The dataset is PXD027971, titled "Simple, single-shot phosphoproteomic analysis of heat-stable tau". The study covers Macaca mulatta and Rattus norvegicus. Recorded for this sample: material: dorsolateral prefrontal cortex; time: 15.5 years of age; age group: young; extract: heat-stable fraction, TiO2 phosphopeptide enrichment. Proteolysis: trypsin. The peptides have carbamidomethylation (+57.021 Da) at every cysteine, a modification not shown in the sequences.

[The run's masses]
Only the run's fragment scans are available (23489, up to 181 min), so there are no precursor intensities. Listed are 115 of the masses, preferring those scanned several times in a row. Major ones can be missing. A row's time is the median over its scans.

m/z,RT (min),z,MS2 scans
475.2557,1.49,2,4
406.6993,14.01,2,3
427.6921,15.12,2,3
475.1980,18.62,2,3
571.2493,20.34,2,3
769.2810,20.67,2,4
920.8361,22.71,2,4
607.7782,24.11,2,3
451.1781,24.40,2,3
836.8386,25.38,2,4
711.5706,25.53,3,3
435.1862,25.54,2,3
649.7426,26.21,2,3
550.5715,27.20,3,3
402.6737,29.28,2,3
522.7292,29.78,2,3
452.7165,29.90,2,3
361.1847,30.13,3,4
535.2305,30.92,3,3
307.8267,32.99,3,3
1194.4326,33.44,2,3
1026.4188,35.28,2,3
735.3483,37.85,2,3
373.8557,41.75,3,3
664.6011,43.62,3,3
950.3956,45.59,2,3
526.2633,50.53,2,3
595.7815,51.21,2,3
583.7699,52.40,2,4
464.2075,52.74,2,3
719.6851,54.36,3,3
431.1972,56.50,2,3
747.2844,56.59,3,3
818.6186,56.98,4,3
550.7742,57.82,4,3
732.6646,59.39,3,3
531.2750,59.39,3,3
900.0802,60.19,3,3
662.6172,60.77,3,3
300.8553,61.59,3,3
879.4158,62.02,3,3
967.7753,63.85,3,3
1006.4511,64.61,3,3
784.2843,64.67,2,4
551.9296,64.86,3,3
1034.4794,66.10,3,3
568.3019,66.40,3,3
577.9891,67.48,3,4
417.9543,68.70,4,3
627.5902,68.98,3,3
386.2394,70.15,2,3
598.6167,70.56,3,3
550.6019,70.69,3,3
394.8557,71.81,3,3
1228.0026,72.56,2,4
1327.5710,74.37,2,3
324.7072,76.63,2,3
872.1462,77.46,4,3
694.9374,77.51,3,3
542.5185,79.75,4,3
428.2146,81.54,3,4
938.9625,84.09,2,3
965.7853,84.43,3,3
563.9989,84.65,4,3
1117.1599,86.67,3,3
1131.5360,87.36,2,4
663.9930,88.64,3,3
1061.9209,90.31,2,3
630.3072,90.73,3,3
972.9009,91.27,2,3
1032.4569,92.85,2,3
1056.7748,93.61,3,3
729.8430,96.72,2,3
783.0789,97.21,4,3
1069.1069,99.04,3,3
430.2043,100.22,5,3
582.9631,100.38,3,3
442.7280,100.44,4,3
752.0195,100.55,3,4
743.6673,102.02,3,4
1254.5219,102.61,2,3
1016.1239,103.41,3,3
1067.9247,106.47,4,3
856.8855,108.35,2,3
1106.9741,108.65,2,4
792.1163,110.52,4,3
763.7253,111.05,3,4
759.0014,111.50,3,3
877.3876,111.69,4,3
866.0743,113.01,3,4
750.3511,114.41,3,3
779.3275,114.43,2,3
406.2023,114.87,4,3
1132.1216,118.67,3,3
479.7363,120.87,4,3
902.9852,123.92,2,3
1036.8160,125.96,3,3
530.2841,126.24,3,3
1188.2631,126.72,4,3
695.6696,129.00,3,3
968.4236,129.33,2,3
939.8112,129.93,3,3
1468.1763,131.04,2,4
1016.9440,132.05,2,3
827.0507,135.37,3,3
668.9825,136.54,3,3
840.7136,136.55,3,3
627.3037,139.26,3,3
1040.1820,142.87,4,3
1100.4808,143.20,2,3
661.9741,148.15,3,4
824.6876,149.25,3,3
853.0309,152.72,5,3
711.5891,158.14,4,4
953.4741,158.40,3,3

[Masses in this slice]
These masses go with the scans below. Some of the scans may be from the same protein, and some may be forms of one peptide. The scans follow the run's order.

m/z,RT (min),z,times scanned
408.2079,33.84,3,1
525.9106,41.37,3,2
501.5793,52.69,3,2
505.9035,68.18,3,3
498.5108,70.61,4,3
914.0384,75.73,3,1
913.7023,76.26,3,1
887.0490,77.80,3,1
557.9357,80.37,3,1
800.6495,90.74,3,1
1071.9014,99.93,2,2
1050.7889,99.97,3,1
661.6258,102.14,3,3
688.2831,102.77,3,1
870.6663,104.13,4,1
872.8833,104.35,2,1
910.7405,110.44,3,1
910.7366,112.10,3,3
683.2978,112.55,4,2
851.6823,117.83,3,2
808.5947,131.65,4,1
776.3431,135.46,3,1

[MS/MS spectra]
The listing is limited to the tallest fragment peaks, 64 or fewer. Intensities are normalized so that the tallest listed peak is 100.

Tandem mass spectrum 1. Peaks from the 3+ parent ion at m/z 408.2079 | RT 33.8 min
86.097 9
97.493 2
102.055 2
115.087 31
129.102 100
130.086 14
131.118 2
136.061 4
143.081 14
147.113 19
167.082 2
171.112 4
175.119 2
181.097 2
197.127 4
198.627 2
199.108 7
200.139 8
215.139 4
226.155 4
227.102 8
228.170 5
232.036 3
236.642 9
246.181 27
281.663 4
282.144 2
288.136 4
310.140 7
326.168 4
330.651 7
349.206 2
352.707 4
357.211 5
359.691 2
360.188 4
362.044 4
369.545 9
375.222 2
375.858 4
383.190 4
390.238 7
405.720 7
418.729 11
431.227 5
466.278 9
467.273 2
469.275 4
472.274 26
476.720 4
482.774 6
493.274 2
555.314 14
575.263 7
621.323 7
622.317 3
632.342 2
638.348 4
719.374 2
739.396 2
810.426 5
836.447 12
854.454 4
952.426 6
Ion assignments: y1 +K (147.113), y2 +V (246.181), y3 +E (375.222), y4 +P (472.274), y4 2+ (236.642), y8 (952.426), y8 2+ (476.720), b2 +AA (143.081), b5 +KPT (469.275), y1-H2O (129.102), y1-NH3 (130.086), y2-H2O (228.170), y3-H2O (357.211), y5-H3PO4 (555.314), y8-H3PO4 (854.454), a2 (115.087), internal-PEV (326.168), E immonium (102.055)
Hits: {"AAKPTTT[Phospho]PEVK": 0.90, "AAKPTT[Phospho]TPEVK": 0.05}
From: Microtubule-associated protein 1B (EGK_16567, G7MU92)

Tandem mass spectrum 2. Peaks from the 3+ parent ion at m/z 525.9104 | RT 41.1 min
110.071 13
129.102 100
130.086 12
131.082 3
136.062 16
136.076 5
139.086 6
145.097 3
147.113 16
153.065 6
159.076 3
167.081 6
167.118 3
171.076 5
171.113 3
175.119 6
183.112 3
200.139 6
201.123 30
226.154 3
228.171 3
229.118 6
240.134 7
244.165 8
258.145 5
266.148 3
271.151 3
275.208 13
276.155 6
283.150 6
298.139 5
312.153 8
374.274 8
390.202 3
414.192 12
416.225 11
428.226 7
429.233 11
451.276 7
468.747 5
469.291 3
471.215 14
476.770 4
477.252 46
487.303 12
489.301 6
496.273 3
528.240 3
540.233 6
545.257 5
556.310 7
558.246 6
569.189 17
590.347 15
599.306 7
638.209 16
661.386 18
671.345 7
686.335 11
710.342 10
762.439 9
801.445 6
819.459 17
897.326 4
Ion assignments: y1 +K (147.113), y2 +K (275.208), y3 +V (374.274), y4 +D (489.301), y5 +T (590.347), y6 +A (661.386), y7 +T (762.439), y8 +G (819.459), b5 (569.189), y1-H2O (129.102), y1-NH3 (130.086), y8-H2O (801.445), b3-H3PO4 (283.150), b4-H3PO4 (414.192), b5-H3PO4 (471.215), b6-H3PO4 (558.246), b6-H2O (638.209), b9-H2O (897.326)
Hits: {"RGS[Phospho]MGSTGTATDVKK": 0.99}
From: BAR/IMD domain-containing adapter protein 2-like 2 (BAIAP2L2, F7HN25)

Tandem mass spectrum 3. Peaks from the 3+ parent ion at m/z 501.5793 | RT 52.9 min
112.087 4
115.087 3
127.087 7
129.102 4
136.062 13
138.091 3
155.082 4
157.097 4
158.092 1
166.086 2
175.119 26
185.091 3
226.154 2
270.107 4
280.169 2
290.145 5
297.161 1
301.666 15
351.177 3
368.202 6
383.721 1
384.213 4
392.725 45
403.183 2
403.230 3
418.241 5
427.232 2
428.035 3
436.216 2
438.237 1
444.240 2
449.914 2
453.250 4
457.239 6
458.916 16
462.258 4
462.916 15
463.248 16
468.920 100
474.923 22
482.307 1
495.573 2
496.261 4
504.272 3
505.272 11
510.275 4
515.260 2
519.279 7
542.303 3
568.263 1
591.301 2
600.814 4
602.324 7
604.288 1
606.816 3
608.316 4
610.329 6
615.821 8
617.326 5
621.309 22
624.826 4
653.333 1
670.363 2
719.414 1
Ion assignments: y1 +R (175.119), y2 +D (290.145), y3 +L (403.230), y4 2+ +R (280.169), y6 2+ +PQ (392.725), y9 2+ +PSS[Phospho] (568.263), b2 +GP (155.082), b4 +GR (368.202), y1-NH3 (158.092), y4-NH3 (542.303), y5-NH3 (670.363), y6-H2O 2+ (383.721), y6-NH3 2+ (384.213), y7-H3PO4 2+ (427.232), y9-H3PO4 2+ (519.279), b4-NH3 (351.177), b7-H3PO4 (621.309), b12-H3PO4 2+ (615.821), a2 (127.087), prec-H3PO4 3+ (468.920), prec-H2O 3+ (495.573), internal-PS-CO (157.097), internal-PS (185.091), internal-PQRLD (610.329), R-NH3 immonium (112.087)
Hits: {"GPGRPSS[Phospho]PQRLDR": 0.95}
From: CD2 antigen cytoplasmic tail-binding protein 2 (CD2BP2, H9Z4B4)

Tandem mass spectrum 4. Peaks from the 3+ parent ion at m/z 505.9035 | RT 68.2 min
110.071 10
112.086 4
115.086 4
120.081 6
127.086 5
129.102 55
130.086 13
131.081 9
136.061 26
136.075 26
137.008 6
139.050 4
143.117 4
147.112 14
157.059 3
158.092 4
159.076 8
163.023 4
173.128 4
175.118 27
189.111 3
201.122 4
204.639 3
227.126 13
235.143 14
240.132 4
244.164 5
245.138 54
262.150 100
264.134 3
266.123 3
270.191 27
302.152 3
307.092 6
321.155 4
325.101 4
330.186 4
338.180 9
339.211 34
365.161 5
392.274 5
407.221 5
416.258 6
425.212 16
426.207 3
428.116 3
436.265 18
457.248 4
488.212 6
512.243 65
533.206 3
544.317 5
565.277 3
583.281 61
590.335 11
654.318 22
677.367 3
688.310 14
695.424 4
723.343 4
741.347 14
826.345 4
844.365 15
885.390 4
Ion assignments: y1 +R (175.118), y2 +Y (338.180), y3 +S (425.212), y4 +S (512.243), y5 +A (583.281), y6 +A (654.318), y7 +S (741.347), b2 +RL (270.191), b6 (688.310), y1-NH3 (158.092), y2-NH3 (321.155), y7-H2O (723.343), b2-NH3 2+ (127.086), b3-H3PO4 (339.211), b4-H3PO4 (436.265), b6-H3PO4 (590.335), b7-H3PO4 (677.367), b8-H2O (844.365), internal-SA-CO (131.081), internal-SA (159.076), R-NH3 immonium (112.086), Y immonium (136.075)
Hits: {"RLS[Phospho]PPGSSAASSYR": 0.99}
From: Emerin (EMD, F7GCL3)

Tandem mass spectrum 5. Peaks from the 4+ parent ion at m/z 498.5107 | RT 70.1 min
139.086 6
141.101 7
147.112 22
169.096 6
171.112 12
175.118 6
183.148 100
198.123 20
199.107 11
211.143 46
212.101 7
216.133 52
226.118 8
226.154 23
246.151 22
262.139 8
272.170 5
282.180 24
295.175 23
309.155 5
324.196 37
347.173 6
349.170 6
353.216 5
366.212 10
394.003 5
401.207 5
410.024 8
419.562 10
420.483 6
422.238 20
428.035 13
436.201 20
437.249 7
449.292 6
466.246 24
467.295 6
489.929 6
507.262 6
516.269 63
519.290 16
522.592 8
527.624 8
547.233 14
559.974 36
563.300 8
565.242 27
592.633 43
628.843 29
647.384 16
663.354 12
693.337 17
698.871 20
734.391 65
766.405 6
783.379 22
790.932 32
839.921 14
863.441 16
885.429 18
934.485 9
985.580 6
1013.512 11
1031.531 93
Ion assignments: y1 +K (147.112), y2 +D (262.139), y3 +S (349.170), y4 +S (436.201), y5 +E (565.242), y6 +K (693.337), y6 2+ (347.173), y8 +GL (863.441), y9 +A (934.485), y10 +P (1031.531), y10 2+ (516.269), y12 2+ +PK (628.843), y12 3+ (419.562), y15 2+ +AAS[Phospho] (783.379), y15 3+ (522.592), y16 2+ +L (839.921), y17 3+ +P (592.633), b2 +SK (216.133), y5-H2O (547.233), y10-H2O (1013.512), y10-H2O 2+ (507.262), y13-H3PO4 2+ (663.354), y14-H3PO4 2+ (698.871), y15-H3PO4 2+ (734.391), y16-H3PO4 2+ (790.932), b2-H2O (198.123), b2-NH3 (199.107), b3-H2O (295.175), internal-PA-CO (141.101), internal-PA (169.096), internal-GL (171.112), internal-PL-CO (183.148), internal-PL (211.143), internal-PAG (226.118), internal-KP (226.154), internal-PLA (282.180), internal-PLAA (353.216), internal-PAGLK (467.295)
Hits: {"SKPLAAS[Phospho]PKPAGLKESSDK": 0.99}
From: Microtubule-associated protein 1B (EGK_16567, G7MU92)

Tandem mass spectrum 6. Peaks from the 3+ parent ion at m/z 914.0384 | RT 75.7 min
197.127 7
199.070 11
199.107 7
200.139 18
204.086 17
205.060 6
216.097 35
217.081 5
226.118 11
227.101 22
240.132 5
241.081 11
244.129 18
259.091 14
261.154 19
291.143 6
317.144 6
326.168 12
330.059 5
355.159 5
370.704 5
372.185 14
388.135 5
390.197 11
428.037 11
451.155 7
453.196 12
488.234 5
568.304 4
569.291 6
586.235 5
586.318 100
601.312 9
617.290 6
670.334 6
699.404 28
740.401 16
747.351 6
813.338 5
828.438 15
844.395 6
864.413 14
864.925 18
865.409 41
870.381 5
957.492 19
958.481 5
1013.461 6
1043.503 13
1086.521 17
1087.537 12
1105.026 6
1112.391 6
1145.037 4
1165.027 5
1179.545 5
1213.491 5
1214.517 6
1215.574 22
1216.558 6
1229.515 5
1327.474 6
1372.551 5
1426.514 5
Ion assignments: y2 +NK (261.154), y3 +E (390.197), y5 +PV (586.318), y6 +L (699.404), y7 +E (828.438), y8 +E (957.492), y9 +E (1086.521), y10 +E (1215.574), b2 +SQ (216.097), b3 +T (317.144), y2-NH3 (244.129), y3-H2O (372.185), y5-H2O (568.304), y5-NH3 (569.291), b2-NH3 (199.070), b12-H3PO4 (1327.474), internal-PV (197.127), internal-DT (217.081), internal-EE-H2O (241.081), internal-EE (259.091), internal-PVE (326.168), internal-EEE (388.135)
Hits: {"SQTT[Phospho]TGRDS[Phospho]DTDVEEEELPVENK as its M+1 isotope": 0.25, "SQTTT[Phospho]GRDS[Phospho]DTDVEEEELPVENK as its M+1 isotope": 0.20, "SQTT[Phospho]TGRDSDT[Phospho]DVEEEELPVENK as its M+1 isotope": 0.15, "SQTTT[Phospho]GRDSDT[Phospho]DVEEEELPVENK as its M+1 isotope": 0.10}
From: Mediator of DNA damage checkpoint protein 1 (MDC1, Q5TM68), if the peptide is right

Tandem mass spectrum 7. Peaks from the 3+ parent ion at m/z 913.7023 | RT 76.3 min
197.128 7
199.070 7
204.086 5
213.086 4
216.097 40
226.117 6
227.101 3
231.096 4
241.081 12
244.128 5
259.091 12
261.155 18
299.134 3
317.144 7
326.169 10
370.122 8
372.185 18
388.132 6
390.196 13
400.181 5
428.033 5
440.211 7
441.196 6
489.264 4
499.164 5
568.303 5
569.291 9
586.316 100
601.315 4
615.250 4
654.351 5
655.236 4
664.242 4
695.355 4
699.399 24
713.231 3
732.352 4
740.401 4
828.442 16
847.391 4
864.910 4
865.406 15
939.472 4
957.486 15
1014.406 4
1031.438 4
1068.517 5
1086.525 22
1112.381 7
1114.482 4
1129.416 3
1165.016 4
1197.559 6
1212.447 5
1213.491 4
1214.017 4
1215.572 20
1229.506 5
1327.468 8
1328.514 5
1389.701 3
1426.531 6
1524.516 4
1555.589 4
Ion assignments: y2 +NK (261.155), y3 +E (390.196), y4 +V (489.264), y5 +P (586.316), y6 +L (699.399), y7 +E (828.442), y8 +E (957.486), y9 +E (1086.525), y10 +E (1215.572), b2 +SQ (216.097), b3 +T (317.144), b7 (732.352), b8 +D (847.391), b10 +S[Phospho]D (1129.416), b12 2+ +T[Phospho]D (713.231), b13 +V (1524.516), y2-NH3 (244.128), y3-H2O (372.185), y5-H2O (568.303), y5-NH3 (569.291), y8-H2O (939.472), y9-H2O (1068.517), y10-H2O (1197.559), b2-NH3 (199.070), b3-H2O (299.134), b4-H2O (400.181), b10-H3PO4 (1031.438), b10-NH3 (1112.381), b11-H3PO4 (1212.447), b12-H3PO4 (1327.468), b12-H3PO4 2+ (664.242), b13-H3PO4 (1426.531), b14-H3PO4 (1555.589), internal-PV (197.128), internal-EE-CO (231.096), internal-EE-H2O (241.081), internal-EE (259.091), internal-PVE (326.169), internal-EEE-H2O (370.122), internal-EEE (388.132), internal-PVEN (440.211)
Hits: {"SQTTTGRDS[Phospho]DT[Phospho]DVEEEELPVENK": 0.90}
From: Mediator of DNA damage checkpoint protein 1 (MDC1, Q5TM68)

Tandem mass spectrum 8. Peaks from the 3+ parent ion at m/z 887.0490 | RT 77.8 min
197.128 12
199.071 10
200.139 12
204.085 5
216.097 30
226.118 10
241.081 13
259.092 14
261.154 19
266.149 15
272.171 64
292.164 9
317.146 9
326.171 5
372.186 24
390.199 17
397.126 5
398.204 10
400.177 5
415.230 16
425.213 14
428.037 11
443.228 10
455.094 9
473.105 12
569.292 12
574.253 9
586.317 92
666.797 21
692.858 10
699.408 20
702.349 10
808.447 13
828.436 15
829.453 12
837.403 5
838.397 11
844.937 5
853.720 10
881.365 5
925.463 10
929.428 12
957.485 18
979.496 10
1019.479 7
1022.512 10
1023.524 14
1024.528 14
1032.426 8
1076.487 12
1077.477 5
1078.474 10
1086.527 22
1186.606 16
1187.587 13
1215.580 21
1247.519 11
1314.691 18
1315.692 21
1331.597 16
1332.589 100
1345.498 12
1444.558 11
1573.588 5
Ion assignments: y2 +NK (261.154), y3 +E (390.199), y5 +PV (586.317), y6 +L (699.408), y7 +E (828.436), y8 +E (957.485), y9 +E (1086.527), y10 +E (1215.580), b2 +SQ (216.097), b3 +T (317.146), b12 (1345.498), b13 +V (1444.558), b14 +E (1573.588), y3-H2O (372.186), y5-NH3 (569.292), b2-NH3 (199.071), b4-H2O (400.177), b12-H3PO4 (1247.519), prec-NH3 3+ (881.365), internal-PVE (326.171)
Hits: {"SQTTTGRDS[Phospho]DTDVEEEELPVENK": 0.35, "SQTT[Phospho]TGRDSDTDVEEEELPVENK": 0.25, "SQTTT[Phospho]GRDSDTDVEEEELPVENK": 0.15, "SQTTTGRDSDT[Phospho]DVEEEELPVENK": 0.15}
From: Mediator of DNA damage checkpoint protein 1 (MDC1, Q5TM68)

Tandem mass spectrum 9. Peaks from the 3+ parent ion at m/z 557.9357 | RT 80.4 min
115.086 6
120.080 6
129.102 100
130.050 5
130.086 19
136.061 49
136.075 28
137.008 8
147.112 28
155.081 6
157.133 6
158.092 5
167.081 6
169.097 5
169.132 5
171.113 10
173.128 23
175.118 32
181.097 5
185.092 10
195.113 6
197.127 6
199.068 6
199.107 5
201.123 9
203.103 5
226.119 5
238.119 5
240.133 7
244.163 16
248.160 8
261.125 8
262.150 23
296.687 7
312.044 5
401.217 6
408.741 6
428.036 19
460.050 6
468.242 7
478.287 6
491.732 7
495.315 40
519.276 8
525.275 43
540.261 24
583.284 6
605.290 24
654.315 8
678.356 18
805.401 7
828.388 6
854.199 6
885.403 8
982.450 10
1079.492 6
Against scan 4, this peptide measures about 156.10 Da heavier. Shared peaks include scan 4's y1, y5 and y6.
Ion assignments: y1 +R (175.118), y5 (583.284), y6 +A (654.315), y8 +SS (828.388), y9 +G (885.403), y10 +P (982.450), y10 2+ (491.732), y11 +P (1079.492), y11 2+ (540.261), y1-NH3 (158.092), b4-H3PO4 (495.315), b4-H3PO4 2+ (248.160), b5-H3PO4 2+ (296.687), prec-H3PO4 3+ (525.275), Y immonium (136.075)
Hits: {"RRLS[Phospho]PPGSSAASSYR": 0.99}
From: Emerin (EMD, F7GCL3)

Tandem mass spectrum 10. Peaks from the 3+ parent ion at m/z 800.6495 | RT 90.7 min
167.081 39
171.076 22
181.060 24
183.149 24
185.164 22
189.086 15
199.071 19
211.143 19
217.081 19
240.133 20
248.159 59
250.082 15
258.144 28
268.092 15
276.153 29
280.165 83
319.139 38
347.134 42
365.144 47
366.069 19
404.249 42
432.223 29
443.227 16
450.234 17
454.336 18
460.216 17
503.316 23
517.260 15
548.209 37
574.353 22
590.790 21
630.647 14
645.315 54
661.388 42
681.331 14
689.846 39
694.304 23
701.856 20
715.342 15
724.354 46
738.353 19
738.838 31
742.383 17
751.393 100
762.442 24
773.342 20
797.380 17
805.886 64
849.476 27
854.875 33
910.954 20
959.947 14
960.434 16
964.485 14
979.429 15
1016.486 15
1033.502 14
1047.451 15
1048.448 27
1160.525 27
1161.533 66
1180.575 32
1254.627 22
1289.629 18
Ion assignments: y2 +EK (276.153), y3 +K (404.249), y4 +V (503.316), y5 +A (574.353), y6 +S (661.388), y7 +T (762.442), y8 +S (849.476), y9 +D (964.485), y13 2+ (738.838), b2 +ES (217.081), y2-H2O (258.144), y10-H3PO4 (1033.502), y10-H3PO4 2+ (517.260), y11-H3PO4 (1180.575), y11-H3PO4 2+ (590.790), y13-H3PO4 2+ (689.846), y14-H3PO4 2+ (773.342), y15-H3PO4 2+ (854.875), y17-H3PO4 2+ (959.947), b2-H2O (199.071), b3-H2O (366.069), a2 (189.086)
Hits: {"ESS[Phospho]PLYS[Phospho]PTFS[Phospho]DSTSAVKEK": 0.95}
From: Microtubule-associated protein 1B (EGK_16567, G7MU92)

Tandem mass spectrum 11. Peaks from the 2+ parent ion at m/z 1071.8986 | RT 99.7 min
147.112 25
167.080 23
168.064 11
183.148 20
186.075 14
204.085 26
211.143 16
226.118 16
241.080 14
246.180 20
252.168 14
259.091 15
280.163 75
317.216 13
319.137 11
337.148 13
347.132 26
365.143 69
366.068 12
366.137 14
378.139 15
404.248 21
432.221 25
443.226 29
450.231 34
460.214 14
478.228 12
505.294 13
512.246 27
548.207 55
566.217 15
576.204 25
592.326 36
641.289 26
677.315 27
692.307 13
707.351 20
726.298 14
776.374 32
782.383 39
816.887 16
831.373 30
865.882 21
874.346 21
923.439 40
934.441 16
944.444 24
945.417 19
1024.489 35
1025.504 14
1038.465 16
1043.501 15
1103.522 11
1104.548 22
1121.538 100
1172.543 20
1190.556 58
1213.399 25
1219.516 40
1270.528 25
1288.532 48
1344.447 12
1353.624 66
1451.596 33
Relative to scan 10, this peptide measures about 257.14 Da lighter. Shifted by that mass: scan 10's y4 to 246.180 (y2 here), y5 to 317.216 (y3 here), y6 to 404.248 (y4 here), y7 to 505.294 (y5 here), y8 to 592.326 (y6 here).
Ion assignments: y1 +K (147.112), y2 +V (246.180), y3 +A (317.216), y4 +S (404.248), y5 +T (505.294), y6 +S (592.326), y7 +D (707.351), y8 +S[Phospho] (874.346), y11 +PTF (1219.516), y8-H3PO4 (776.374), y9-H3PO4 (923.439), y10-H3PO4 (1024.489), y11-H3PO4 (1121.538), y12-H3PO4 (1288.532), y13-H3PO4 (1451.596), y13-H3PO4 2+ (726.298), y15-H3PO4 2+ (831.373), b3-H2O (366.068), b5-H2O (576.204), internal-S[Phospho]PL (378.139)
Hits: {"ESS[Phospho]PLYS[Phospho]PTFS[Phospho]DSTSAVK": 0.80, "ES[Phospho]SPLYS[Phospho]PTFS[Phospho]DSTSAVK": 0.20}
From: Microtubule-associated protein 1B (EGK_16567, G7MU92)

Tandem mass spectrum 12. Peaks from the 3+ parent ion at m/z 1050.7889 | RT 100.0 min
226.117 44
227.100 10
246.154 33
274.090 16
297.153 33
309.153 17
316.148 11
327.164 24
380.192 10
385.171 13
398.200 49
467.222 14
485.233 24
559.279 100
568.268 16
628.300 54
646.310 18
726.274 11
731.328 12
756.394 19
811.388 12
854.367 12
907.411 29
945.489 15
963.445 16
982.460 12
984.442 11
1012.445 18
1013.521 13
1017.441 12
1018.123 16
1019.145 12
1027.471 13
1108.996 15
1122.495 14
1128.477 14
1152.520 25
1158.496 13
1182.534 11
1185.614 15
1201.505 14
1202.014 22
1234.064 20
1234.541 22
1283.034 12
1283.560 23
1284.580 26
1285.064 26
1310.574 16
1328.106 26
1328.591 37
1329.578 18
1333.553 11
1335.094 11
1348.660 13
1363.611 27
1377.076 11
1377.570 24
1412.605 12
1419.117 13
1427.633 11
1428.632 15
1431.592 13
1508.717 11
Ion assignments: y2 +AR (246.154), y5 +PSE (559.279), y6 +S[Phospho] (726.274), y7 +K (854.367), y8 +K (982.460), y10 +AE (1182.534), y20 2+ (1201.505), y21 2+ +Y (1283.034), y22 2+ +T (1333.553), y23 2+ +S (1377.076), y24 2+ +A (1412.605), b3 +TPQ (327.164), b4 +A (398.200), b5 +S (485.233), b10 (1128.477), b13 +TSD (1431.592), y6-H3PO4 (628.300), y7-H3PO4 (756.394), y9-H3PO4 (1013.521), y11-H3PO4 (1185.614), y12-H3PO4 (1348.660), y12-H2O (1428.632), y13-H3PO4 (1508.717), y14-H3PO4 2+ (811.388), y18-H3PO4 2+ (1027.471), y19-H3PO4 2+ (1108.996), y20-H3PO4 2+ (1152.520), y22-H3PO4 2+ (1284.580), y24-H3PO4 2+ (1363.611), y25-H3PO4 2+ (1427.633), b3-H2O (309.153), b4-H2O (380.192), b5-H2O (467.222), b6-H2O (568.268), b7-H2O (731.328), prec-H3PO4 3+ (1018.123), internal-PQ (226.117), internal-PQA (297.153), internal-SDL (316.148), internal-PSEA (385.171), y20 2+ M+1 (1202.014), y23 2+ M+1 (1377.570)
Hits: {"TPQASTYSYETSDLCYTAEKKS[Phospho]PSEAR": 0.98}
From: Microtubule-associated protein 1B (EGK_16567, G7MU92)

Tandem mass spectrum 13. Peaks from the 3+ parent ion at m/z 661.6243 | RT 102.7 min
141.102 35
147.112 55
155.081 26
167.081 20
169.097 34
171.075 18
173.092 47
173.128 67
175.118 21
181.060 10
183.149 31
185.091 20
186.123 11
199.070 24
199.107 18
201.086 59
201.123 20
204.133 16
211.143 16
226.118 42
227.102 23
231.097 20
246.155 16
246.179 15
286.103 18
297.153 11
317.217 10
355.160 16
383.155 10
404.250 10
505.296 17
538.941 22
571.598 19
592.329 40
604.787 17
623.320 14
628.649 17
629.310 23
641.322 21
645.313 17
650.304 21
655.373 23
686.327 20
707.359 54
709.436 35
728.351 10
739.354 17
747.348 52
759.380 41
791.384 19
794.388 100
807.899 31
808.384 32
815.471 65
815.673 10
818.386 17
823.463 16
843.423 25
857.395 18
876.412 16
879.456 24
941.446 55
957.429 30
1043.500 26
Ion assignments: y1 +K (147.112), y2 +V (246.179), y3 +A (317.217), y4 +S (404.250), y5 +T (505.296), y6 +S (592.329), y7 +D (707.359), y8 +S (794.388), y9 +F (941.446), y12-H3PO4 2+ (604.787), y13-H3PO4 2+ (686.327), y15-H3PO4 2+ (791.384), b2-H2O (199.070), b3-H2O (286.103), b4-H2O (383.155)
Hits: {"ESSPLYS[Phospho]PTFSDSTSAVK": 0.95}
From: Microtubule-associated protein 1B (EGK_16567, G7MU92)

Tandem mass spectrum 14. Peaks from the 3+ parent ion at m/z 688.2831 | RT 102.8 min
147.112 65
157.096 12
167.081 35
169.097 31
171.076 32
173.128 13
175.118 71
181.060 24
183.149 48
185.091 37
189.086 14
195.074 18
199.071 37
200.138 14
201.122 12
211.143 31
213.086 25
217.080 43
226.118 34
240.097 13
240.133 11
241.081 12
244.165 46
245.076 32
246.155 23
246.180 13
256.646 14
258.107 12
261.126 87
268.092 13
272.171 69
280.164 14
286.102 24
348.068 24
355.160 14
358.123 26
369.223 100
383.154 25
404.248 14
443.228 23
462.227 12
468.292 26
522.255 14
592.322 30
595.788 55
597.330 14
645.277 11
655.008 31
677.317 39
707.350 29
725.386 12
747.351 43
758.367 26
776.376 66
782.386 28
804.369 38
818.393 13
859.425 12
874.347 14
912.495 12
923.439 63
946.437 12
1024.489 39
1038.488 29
Against scan 13, the neutral mass is about 79.98 Da heavier. Shared peaks include that scan's y1, y2, y4, y6 and y7. Moved by the same mass: scan 13's y8 to 874.347.
Ion assignments: y1 +K (147.112), y2 +V (246.180), y4 +SA (404.248), y6 +ST (592.322), y7 +D (707.350), y8 +S[Phospho] (874.347), b2 +ES (217.080), b6 (677.317), y8-H3PO4 (776.376), y9-H3PO4 (923.439), y9-H3PO4 2+ (462.227), y10-H3PO4 (1024.489), b2-H2O (199.071), b3-H2O (286.102), b4-H2O (383.154), a2 (189.086)
Hits: {"ESSPLYS[Phospho]PTFS[Phospho]DSTSAVK": 0.55, "ESS[Phospho]PLYSPTFS[Phospho]DSTSAVK": 0.35}
From: Microtubule-associated protein 1B (EGK_16567, G7MU92)

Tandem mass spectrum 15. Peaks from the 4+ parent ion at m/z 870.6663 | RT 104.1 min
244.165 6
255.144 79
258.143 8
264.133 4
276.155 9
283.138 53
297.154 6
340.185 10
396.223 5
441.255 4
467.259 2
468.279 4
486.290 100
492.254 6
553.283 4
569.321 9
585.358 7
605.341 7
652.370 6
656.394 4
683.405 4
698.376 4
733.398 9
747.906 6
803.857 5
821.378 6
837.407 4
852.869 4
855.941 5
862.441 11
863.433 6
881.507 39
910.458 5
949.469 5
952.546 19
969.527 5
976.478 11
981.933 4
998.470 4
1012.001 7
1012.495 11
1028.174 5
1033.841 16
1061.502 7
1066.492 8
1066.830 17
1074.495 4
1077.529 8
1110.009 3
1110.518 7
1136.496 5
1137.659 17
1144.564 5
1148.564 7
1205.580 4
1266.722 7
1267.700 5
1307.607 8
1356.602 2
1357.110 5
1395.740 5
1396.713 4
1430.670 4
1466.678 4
Ion assignments: y2 +EK (276.155), y4 +PL (486.290), y5 +V (585.358), y6 +A (656.394), y8 +PQ (881.507), y8 2+ (441.255), y9 +A (952.546), y11 +GK (1137.659), y11 2+ (569.321), y12 +E (1266.722), y13 +E (1395.740), y13 2+ (698.376), y14 2+ +V (747.906), y16 2+ +TD (855.941), y30 3+ (1066.492), b4 (283.138), b12 (1144.564), b15 +SQA (1430.670), y2-H2O (258.143), y4-H2O (468.279), y19-H3PO4 2+ (976.478), y20-H3PO4 2+ (1012.001), a4 (255.144), internal-APQ (297.154), internal-PLE (340.185), internal-PQAV (396.223), internal-PGLSH (492.254), internal-PGLSHL (605.341), y20-H3PO4 2+ M+1 (1012.495), y30 3+ M+1 (1066.830)
Hits: {"GPGAPGLSHLQESQAGS[Phospho]DTDVEEGKAPQAVPLEK": 0.80, "GPGAPGLSHLQESQAGSDT[Phospho]DVEEGKAPQAVPLEK": 0.05}
From: Mediator of DNA damage checkpoint protein 1 (MDC1, Q5TM68)

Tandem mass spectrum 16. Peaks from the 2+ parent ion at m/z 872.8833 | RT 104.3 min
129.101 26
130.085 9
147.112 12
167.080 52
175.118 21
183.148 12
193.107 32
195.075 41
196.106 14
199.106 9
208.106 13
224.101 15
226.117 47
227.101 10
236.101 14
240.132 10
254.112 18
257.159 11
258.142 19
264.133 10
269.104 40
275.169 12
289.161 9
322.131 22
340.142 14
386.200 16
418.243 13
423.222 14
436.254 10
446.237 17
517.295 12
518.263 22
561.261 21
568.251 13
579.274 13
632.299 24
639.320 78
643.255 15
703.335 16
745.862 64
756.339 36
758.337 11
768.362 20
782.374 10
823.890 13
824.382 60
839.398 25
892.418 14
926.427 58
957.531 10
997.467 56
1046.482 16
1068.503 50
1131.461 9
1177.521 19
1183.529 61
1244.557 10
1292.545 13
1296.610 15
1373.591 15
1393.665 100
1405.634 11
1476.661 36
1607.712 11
Ion assignments: y1 +R (175.118), y5 (639.320), y6 +E (768.362), y7 +A (839.398), y8 +S (926.427), y9 +A (997.467), y10 +A (1068.503), y11 +D (1183.529), y12 +I (1296.610), y13 +P (1393.665), y14 2+ +P (745.862), b3-H3PO4 (254.112), b6-H3PO4 (579.274), prec-H3PO4 2+ (823.890), internal-PPID (423.222)
Hits: {"SS[Phospho]PPIDAASAEPYGFR": 0.80, "S[Phospho]SPPIDAASAEPYGFR": 0.20}
From: Microtubule-associated protein 1B (EGK_16567, G7MU92)

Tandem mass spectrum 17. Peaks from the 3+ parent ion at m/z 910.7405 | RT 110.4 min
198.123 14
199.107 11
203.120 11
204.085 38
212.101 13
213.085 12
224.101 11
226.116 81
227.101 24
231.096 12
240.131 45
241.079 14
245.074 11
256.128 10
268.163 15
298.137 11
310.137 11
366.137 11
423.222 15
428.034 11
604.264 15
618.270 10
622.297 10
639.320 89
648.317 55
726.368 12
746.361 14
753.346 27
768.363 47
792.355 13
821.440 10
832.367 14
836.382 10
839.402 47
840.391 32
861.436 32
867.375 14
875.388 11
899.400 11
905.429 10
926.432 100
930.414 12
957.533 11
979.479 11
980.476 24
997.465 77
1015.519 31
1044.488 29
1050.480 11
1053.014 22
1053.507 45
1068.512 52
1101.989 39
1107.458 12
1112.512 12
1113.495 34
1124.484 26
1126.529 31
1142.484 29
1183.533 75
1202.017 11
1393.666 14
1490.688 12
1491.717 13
Ion assignments: y5 (639.320), y6 +E (768.363), y7 +A (839.402), y8 +S (926.432), y9 +A (997.465), y10 +A (1068.512), y11 +D (1183.533), y13 +PI (1393.666), b8 (899.400), y5-NH3 (622.297), y21-H3PO4 2+ (1101.989), b2-H2O (240.131), b11-H3PO4 (1142.484), internal-EP-CO (199.107), internal-EP (227.101), internal-AEP (298.137), internal-PPID (423.222)
Hits: {"EKTAACHTSSS[Phospho]PPIDAASAEPYGFR": 0.55, "EKTAACHTSS[Phospho]SPPIDAASAEPYGFR": 0.20, "EKTAACHTS[Phospho]SSPPIDAASAEPYGFR": 0.15}
From: Microtubule-associated protein 1B (EGK_16567, G7MU92)

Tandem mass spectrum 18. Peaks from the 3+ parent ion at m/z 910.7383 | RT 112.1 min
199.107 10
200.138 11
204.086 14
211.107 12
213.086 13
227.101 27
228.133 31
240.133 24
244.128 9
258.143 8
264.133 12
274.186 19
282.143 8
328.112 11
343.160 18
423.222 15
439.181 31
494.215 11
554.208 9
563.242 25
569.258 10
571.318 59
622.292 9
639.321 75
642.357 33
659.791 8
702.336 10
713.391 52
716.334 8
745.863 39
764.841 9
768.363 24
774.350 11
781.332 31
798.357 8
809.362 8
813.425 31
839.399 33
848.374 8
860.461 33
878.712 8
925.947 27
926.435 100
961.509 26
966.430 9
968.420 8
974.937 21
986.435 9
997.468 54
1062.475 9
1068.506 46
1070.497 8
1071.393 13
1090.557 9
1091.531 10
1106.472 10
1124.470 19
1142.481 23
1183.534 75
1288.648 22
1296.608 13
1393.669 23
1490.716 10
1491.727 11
Ion assignments: y5 (639.321), y6 +E (768.363), y7 +A (839.399), y8 +S (926.435), y9 +A (997.468), y10 +A (1068.506), y11 +D (1183.534), y12 +I (1296.608), y13 +P (1393.669), y14 +P (1490.716), y14 2+ (745.863), b2 +EK (258.143), b7 (798.357), b9 +TS (986.435), y5-NH3 (622.292), b2-H2O (240.133), b7-NH3 (781.332), b9-H2O (968.420), b11-H3PO4 (1142.481), internal-EP-CO (199.107), internal-EP (227.101), internal-TAA (244.128), internal-PPID (423.222), y14 M+1 (1491.727)
Hits: {"EKTAACHTSSS[Phospho]PPIDAASAEPYGFR": 0.65, "EKTAACHTSS[Phospho]SPPIDAASAEPYGFR": 0.20, "EKTAACHTS[Phospho]SSPPIDAASAEPYGFR": 0.05}
From: Microtubule-associated protein 1B (EGK_16567, G7MU92)

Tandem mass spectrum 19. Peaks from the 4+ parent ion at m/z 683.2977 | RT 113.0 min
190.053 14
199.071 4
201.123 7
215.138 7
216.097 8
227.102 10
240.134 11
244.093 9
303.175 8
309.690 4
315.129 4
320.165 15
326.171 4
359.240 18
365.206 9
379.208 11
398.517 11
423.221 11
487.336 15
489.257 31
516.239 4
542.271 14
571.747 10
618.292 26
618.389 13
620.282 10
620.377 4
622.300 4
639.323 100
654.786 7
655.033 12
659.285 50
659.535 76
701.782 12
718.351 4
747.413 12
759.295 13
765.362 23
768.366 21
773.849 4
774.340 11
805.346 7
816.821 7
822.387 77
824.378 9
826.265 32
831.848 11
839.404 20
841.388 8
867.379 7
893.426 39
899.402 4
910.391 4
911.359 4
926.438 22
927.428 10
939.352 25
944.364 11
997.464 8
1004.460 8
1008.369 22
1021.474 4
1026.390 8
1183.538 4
Ion assignments: y3 +GFR (379.208), y4 +Y (542.271), y5 +P (639.323), y5 2+ (320.165), y6 +E (768.366), y7 +A (839.404), y8 +S (926.438), y9 +A (997.464), y11 +DA (1183.538), b8 (899.402), b15 2+ (831.848), y5-NH3 (622.300), b2-H2O (240.134), b11-H3PO4 2+ (571.747), internal-PID (326.171), internal-PPID (423.221)
Hits: {"EKTAACHTSSS[Phospho]PPIDAASAEPYGFR": 0.45, "EKTAACHTS[Phospho]SSPPIDAASAEPYGFR": 0.20, "EKTAACHTSS[Phospho]SPPIDAASAEPYGFR": 0.20}
From: Microtubule-associated protein 1B (EGK_16567, G7MU92)

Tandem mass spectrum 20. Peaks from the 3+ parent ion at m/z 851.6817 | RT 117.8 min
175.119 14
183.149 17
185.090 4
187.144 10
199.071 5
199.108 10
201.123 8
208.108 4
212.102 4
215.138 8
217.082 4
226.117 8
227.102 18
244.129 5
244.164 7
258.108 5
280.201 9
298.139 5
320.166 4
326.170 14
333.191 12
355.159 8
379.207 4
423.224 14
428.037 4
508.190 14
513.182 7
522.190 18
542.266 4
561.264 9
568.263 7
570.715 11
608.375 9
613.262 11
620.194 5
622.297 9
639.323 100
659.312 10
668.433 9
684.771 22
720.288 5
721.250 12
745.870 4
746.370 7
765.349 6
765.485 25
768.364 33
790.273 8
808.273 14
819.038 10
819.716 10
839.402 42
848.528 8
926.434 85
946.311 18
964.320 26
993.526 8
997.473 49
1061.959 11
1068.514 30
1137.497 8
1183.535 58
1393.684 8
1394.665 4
Ion assignments: y1 +R (175.119), y3 +GF (379.207), y4 +Y (542.266), y5 +P (639.323), y5 2+ (320.166), y6 +E (768.364), y7 +A (839.402), y8 +S (926.434), y9 +A (997.473), y10 +A (1068.514), y11 +D (1183.535), y13 +PI (1393.684), y14 2+ +P (745.870), b3 +TAA (244.129), y5-NH3 (622.297), b3-H2O (226.117), b11-H2O 2+ (620.194), internal-EP-CO (199.108), internal-EP (227.102), internal-DAA (258.108), internal-AEP (298.139), internal-PID (326.170), internal-PPID (423.224), y14 2+ M+1 (746.370)
Hits: {"TAACHTSS[Phospho]S[Phospho]PPIDAASAEPYGFR": 0.25, "TAACHTS[Phospho]SS[Phospho]PPIDAASAEPYGFR": 0.25, "TAACHT[Phospho]SSS[Phospho]PPIDAASAEPYGFR": 0.15, "TAACHTS[Phospho]S[Phospho]SPPIDAASAEPYGFR": 0.05}
From: Microtubule-associated protein 1B (EGK_16567, G7MU92), if the peptide is right

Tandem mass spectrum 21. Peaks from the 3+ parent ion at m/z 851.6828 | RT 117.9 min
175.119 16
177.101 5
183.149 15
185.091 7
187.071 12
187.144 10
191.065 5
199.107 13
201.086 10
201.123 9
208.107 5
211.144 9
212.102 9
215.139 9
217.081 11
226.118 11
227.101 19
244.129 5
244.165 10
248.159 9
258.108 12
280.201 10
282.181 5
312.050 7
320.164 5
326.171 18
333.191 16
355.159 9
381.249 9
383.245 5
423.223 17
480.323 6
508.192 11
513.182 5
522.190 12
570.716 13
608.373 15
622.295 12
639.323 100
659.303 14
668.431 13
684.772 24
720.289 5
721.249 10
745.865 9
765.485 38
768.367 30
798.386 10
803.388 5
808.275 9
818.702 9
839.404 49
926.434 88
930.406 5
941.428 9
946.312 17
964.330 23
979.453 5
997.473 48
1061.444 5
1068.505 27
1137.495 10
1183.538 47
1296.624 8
Ion assignments: y1 +R (175.119), y5 (639.323), y5 2+ (320.164), y6 +E (768.367), y7 +A (839.404), y8 +S (926.434), y9 +A (997.473), y10 +A (1068.505), y11 +D (1183.538), y12 +I (1296.624), y14 2+ +PP (745.865), b3 +TAA (244.129), y5-NH3 (622.295), y9-H2O (979.453), b3-H2O (226.118), internal-PI-CO (183.149), internal-DA (187.071), internal-EP-CO (199.107), internal-AE (201.086), internal-PI (211.144), internal-EP (227.101), internal-DAA (258.108), internal-PID (326.171), internal-PPID (423.223)
Hits: {"TAACHTS[Phospho]SS[Phospho]PPIDAASAEPYGFR": 0.25, "TAACHTSS[Phospho]S[Phospho]PPIDAASAEPYGFR": 0.25, "TAACHT[Phospho]SSS[Phospho]PPIDAASAEPYGFR": 0.15, "T[Phospho]AACHTSSS[Phospho]PPIDAASAEPYGFR": 0.05}
From: Microtubule-associated protein 1B (EGK_16567, G7MU92), if the peptide is right

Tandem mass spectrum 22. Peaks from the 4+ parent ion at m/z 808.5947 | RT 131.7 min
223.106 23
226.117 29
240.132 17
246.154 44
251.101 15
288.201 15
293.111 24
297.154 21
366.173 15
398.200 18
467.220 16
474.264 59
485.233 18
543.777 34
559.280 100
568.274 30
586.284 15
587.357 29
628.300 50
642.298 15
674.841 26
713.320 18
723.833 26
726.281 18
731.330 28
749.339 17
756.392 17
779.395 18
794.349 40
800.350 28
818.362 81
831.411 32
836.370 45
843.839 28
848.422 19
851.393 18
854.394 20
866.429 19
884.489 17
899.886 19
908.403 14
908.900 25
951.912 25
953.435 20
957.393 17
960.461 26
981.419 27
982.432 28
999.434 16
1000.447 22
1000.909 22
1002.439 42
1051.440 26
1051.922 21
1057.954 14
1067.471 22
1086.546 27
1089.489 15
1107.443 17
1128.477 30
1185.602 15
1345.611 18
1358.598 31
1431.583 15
Ion assignments: y2 +AR (246.154), y5 +PSE (559.280), y6 +S[Phospho] (726.281), y11 2+ (642.298), y12 2+ +Y (723.833), y17 2+ (1051.922), b4 (398.200), b5 +S (485.233), b6 +T (586.284), b7 +Y (749.339), b8 +S (836.370), b9 +Y (999.434), b10 +E (1128.477), y4-NH3 2+ (223.106), y6-H3PO4 (628.300), y7-H3PO4 (756.392), y8-H3PO4 (884.489), y11-H3PO4 (1185.602), y12-H3PO4 2+ (674.841), y14-H2O 2+ (851.393), y15-H2O 2+ (908.900), y18-H2O 2+ (1107.443), b5-H2O (467.220), b6-H2O (568.274), b7-H2O (731.330), b8-H2O (818.362), b9-H2O (981.419), internal-PQ (226.117), internal-YS (251.101), internal-YE (293.111), internal-PQA (297.154)
Hits: {"TPQASTYSYETS[Phospho]DLCYTAEKKS[Phospho]PSEAR as its M+1 isotope": 0.60, "TPQASTYSYET[Phospho]SDLCYTAEKKS[Phospho]PSEAR as its M+1 isotope": 0.15, "TPQASTYSYETSDLCY[Phospho]TAEKKS[Phospho]PSEAR as its M+1 isotope": 0.10, "PTQASTYSYETSDLCY[Phospho]TAEKKS[Phospho]PSEAR as its M+1 isotope": 0.05}
From: Microtubule-associated protein 1B (EGK_16567, G7MU92)

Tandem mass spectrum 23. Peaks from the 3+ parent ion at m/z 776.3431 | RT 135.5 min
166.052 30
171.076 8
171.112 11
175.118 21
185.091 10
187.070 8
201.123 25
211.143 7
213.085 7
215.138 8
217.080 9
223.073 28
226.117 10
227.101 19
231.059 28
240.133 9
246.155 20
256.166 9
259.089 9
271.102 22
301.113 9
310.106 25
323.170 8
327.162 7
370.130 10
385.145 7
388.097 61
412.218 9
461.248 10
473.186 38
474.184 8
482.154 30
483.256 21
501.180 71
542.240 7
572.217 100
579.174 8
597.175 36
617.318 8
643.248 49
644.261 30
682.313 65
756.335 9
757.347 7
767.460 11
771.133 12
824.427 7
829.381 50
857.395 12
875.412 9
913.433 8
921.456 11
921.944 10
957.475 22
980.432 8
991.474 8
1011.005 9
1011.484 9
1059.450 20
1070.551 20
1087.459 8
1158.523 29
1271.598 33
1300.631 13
Ion assignments: y2 +HD (271.102), y3 +N (385.145), y6 +PSI (682.313), y7 +F (829.381), y8 +K (957.475), y9 +L (1070.551), b4-H2O (301.113)
Hits: {"SGSSS[Phospho]PDSEITELKFPSINHD": 0.45, "SGSS[Phospho]SPDSEITELKFPSINHD": 0.20, "SGS[Phospho]SSPDSEITELKFPSINHD": 0.10, "S[Phospho]GSSSPDSEITELKFPSINHD": 0.10}
From: CTP synthase (CTPS1, G7MGB6)

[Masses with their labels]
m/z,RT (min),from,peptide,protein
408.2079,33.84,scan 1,AAKPTTT[Phospho]PEVK (site uncertain),Microtubule-associated protein 1B (G7MU92)
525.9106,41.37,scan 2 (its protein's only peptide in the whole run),RGS[Phospho]MGSTGTATDVKK,BAIAP2L2 (rests on one peptide)
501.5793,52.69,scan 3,GPGRPSS[Phospho]PQRLDR,CD2BP2
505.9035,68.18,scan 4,RLS[Phospho]PPGSSAASSYR,EMD
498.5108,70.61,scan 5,SKPLAAS[Phospho]PKPAGLKESSDK,Microtubule-associated protein 1B (G7MU92)
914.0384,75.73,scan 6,SQTT[Phospho]TGRDS[Phospho]DTDVEEEELPVENK as its M+1 isotope (only a guess),"MDC1, if the peptide is right"
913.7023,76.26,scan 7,SQTTTGRDS[Phospho]DT[Phospho]DVEEEELPVENK,MDC1
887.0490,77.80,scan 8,SQTTTGRDS[Phospho]DTDVEEEELPVENK (site uncertain),MDC1
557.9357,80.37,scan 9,RRLS[Phospho]PPGSSAASSYR,EMD
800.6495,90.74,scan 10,ESS[Phospho]PLYS[Phospho]PTFS[Phospho]DSTSAVKEK,Microtubule-associated protein 1B (G7MU92)
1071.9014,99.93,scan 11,ESS[Phospho]PLYS[Phospho]PTFS[Phospho]DSTSAVK (site uncertain),Microtubule-associated protein 1B (G7MU92)
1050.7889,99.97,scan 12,TPQASTYSYETSDLCYTAEKKS[Phospho]PSEAR,Microtubule-associated protein 1B (G7MU92)
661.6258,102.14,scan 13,ESSPLYS[Phospho]PTFSDSTSAVK,Microtubule-associated protein 1B (G7MU92)
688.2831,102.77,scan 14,ESSPLYS[Phospho]PTFS[Phospho]DSTSAVK (site uncertain),Microtubule-associated protein 1B (G7MU92)
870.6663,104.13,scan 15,GPGAPGLSHLQESQAGS[Phospho]DTDVEEGKAPQAVPLEK (site uncertain),MDC1
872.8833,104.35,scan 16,SS[Phospho]PPIDAASAEPYGFR (site uncertain),Microtubule-associated protein 1B (G7MU92)
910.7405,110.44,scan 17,EKTAACHTSSS[Phospho]PPIDAASAEPYGFR (site uncertain),Microtubule-associated protein 1B (G7MU92)
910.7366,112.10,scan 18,EKTAACHTSSS[Phospho]PPIDAASAEPYGFR (site uncertain),Microtubule-associated protein 1B (G7MU92)
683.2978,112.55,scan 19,EKTAACHTSSS[Phospho]PPIDAASAEPYGFR (site uncertain),Microtubule-associated protein 1B (G7MU92)
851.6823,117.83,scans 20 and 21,TAACHTS[Phospho]SS[Phospho]PPIDAASAEPYGFR (only a guess),"Microtubule-associated protein 1B (G7MU92), if the peptide is right"
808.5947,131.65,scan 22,TPQASTYSYETS[Phospho]DLCYTAEKKS[Phospho]PSEAR as its M+1 isotope (site uncertain),Microtubule-associated protein 1B (G7MU92)
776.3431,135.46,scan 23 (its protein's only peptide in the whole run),SGSSS[Phospho]PDSEITELKFPSINHD (site uncertain),CTPS1 (rests on one peptide)

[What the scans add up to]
- Scans 1, 5, 10, 11, 12, 13, 14, 16, 17, 18, 19 and 22: 7 peptides of Microtubule-associated protein 1B (EGK_16567, G7MU92). These scans cover residues 1791-1833, 2051-2077, 2265-2283 and 2299-2309 of its 2468 residues. Scans 20 and 21 may belong here too.
- Scans 4 and 9: 2 peptides of Emerin (EMD, F7GCL3). These scans cover residues 46-60 of its 258 residues.
- Scans 7, 8 and 15: 2 peptides of Mediator of DNA damage checkpoint protein 1 (MDC1, Q5TM68). These scans cover residues 362-395 and 447-469 of its 2173 residues. Scan 6 may belong here too.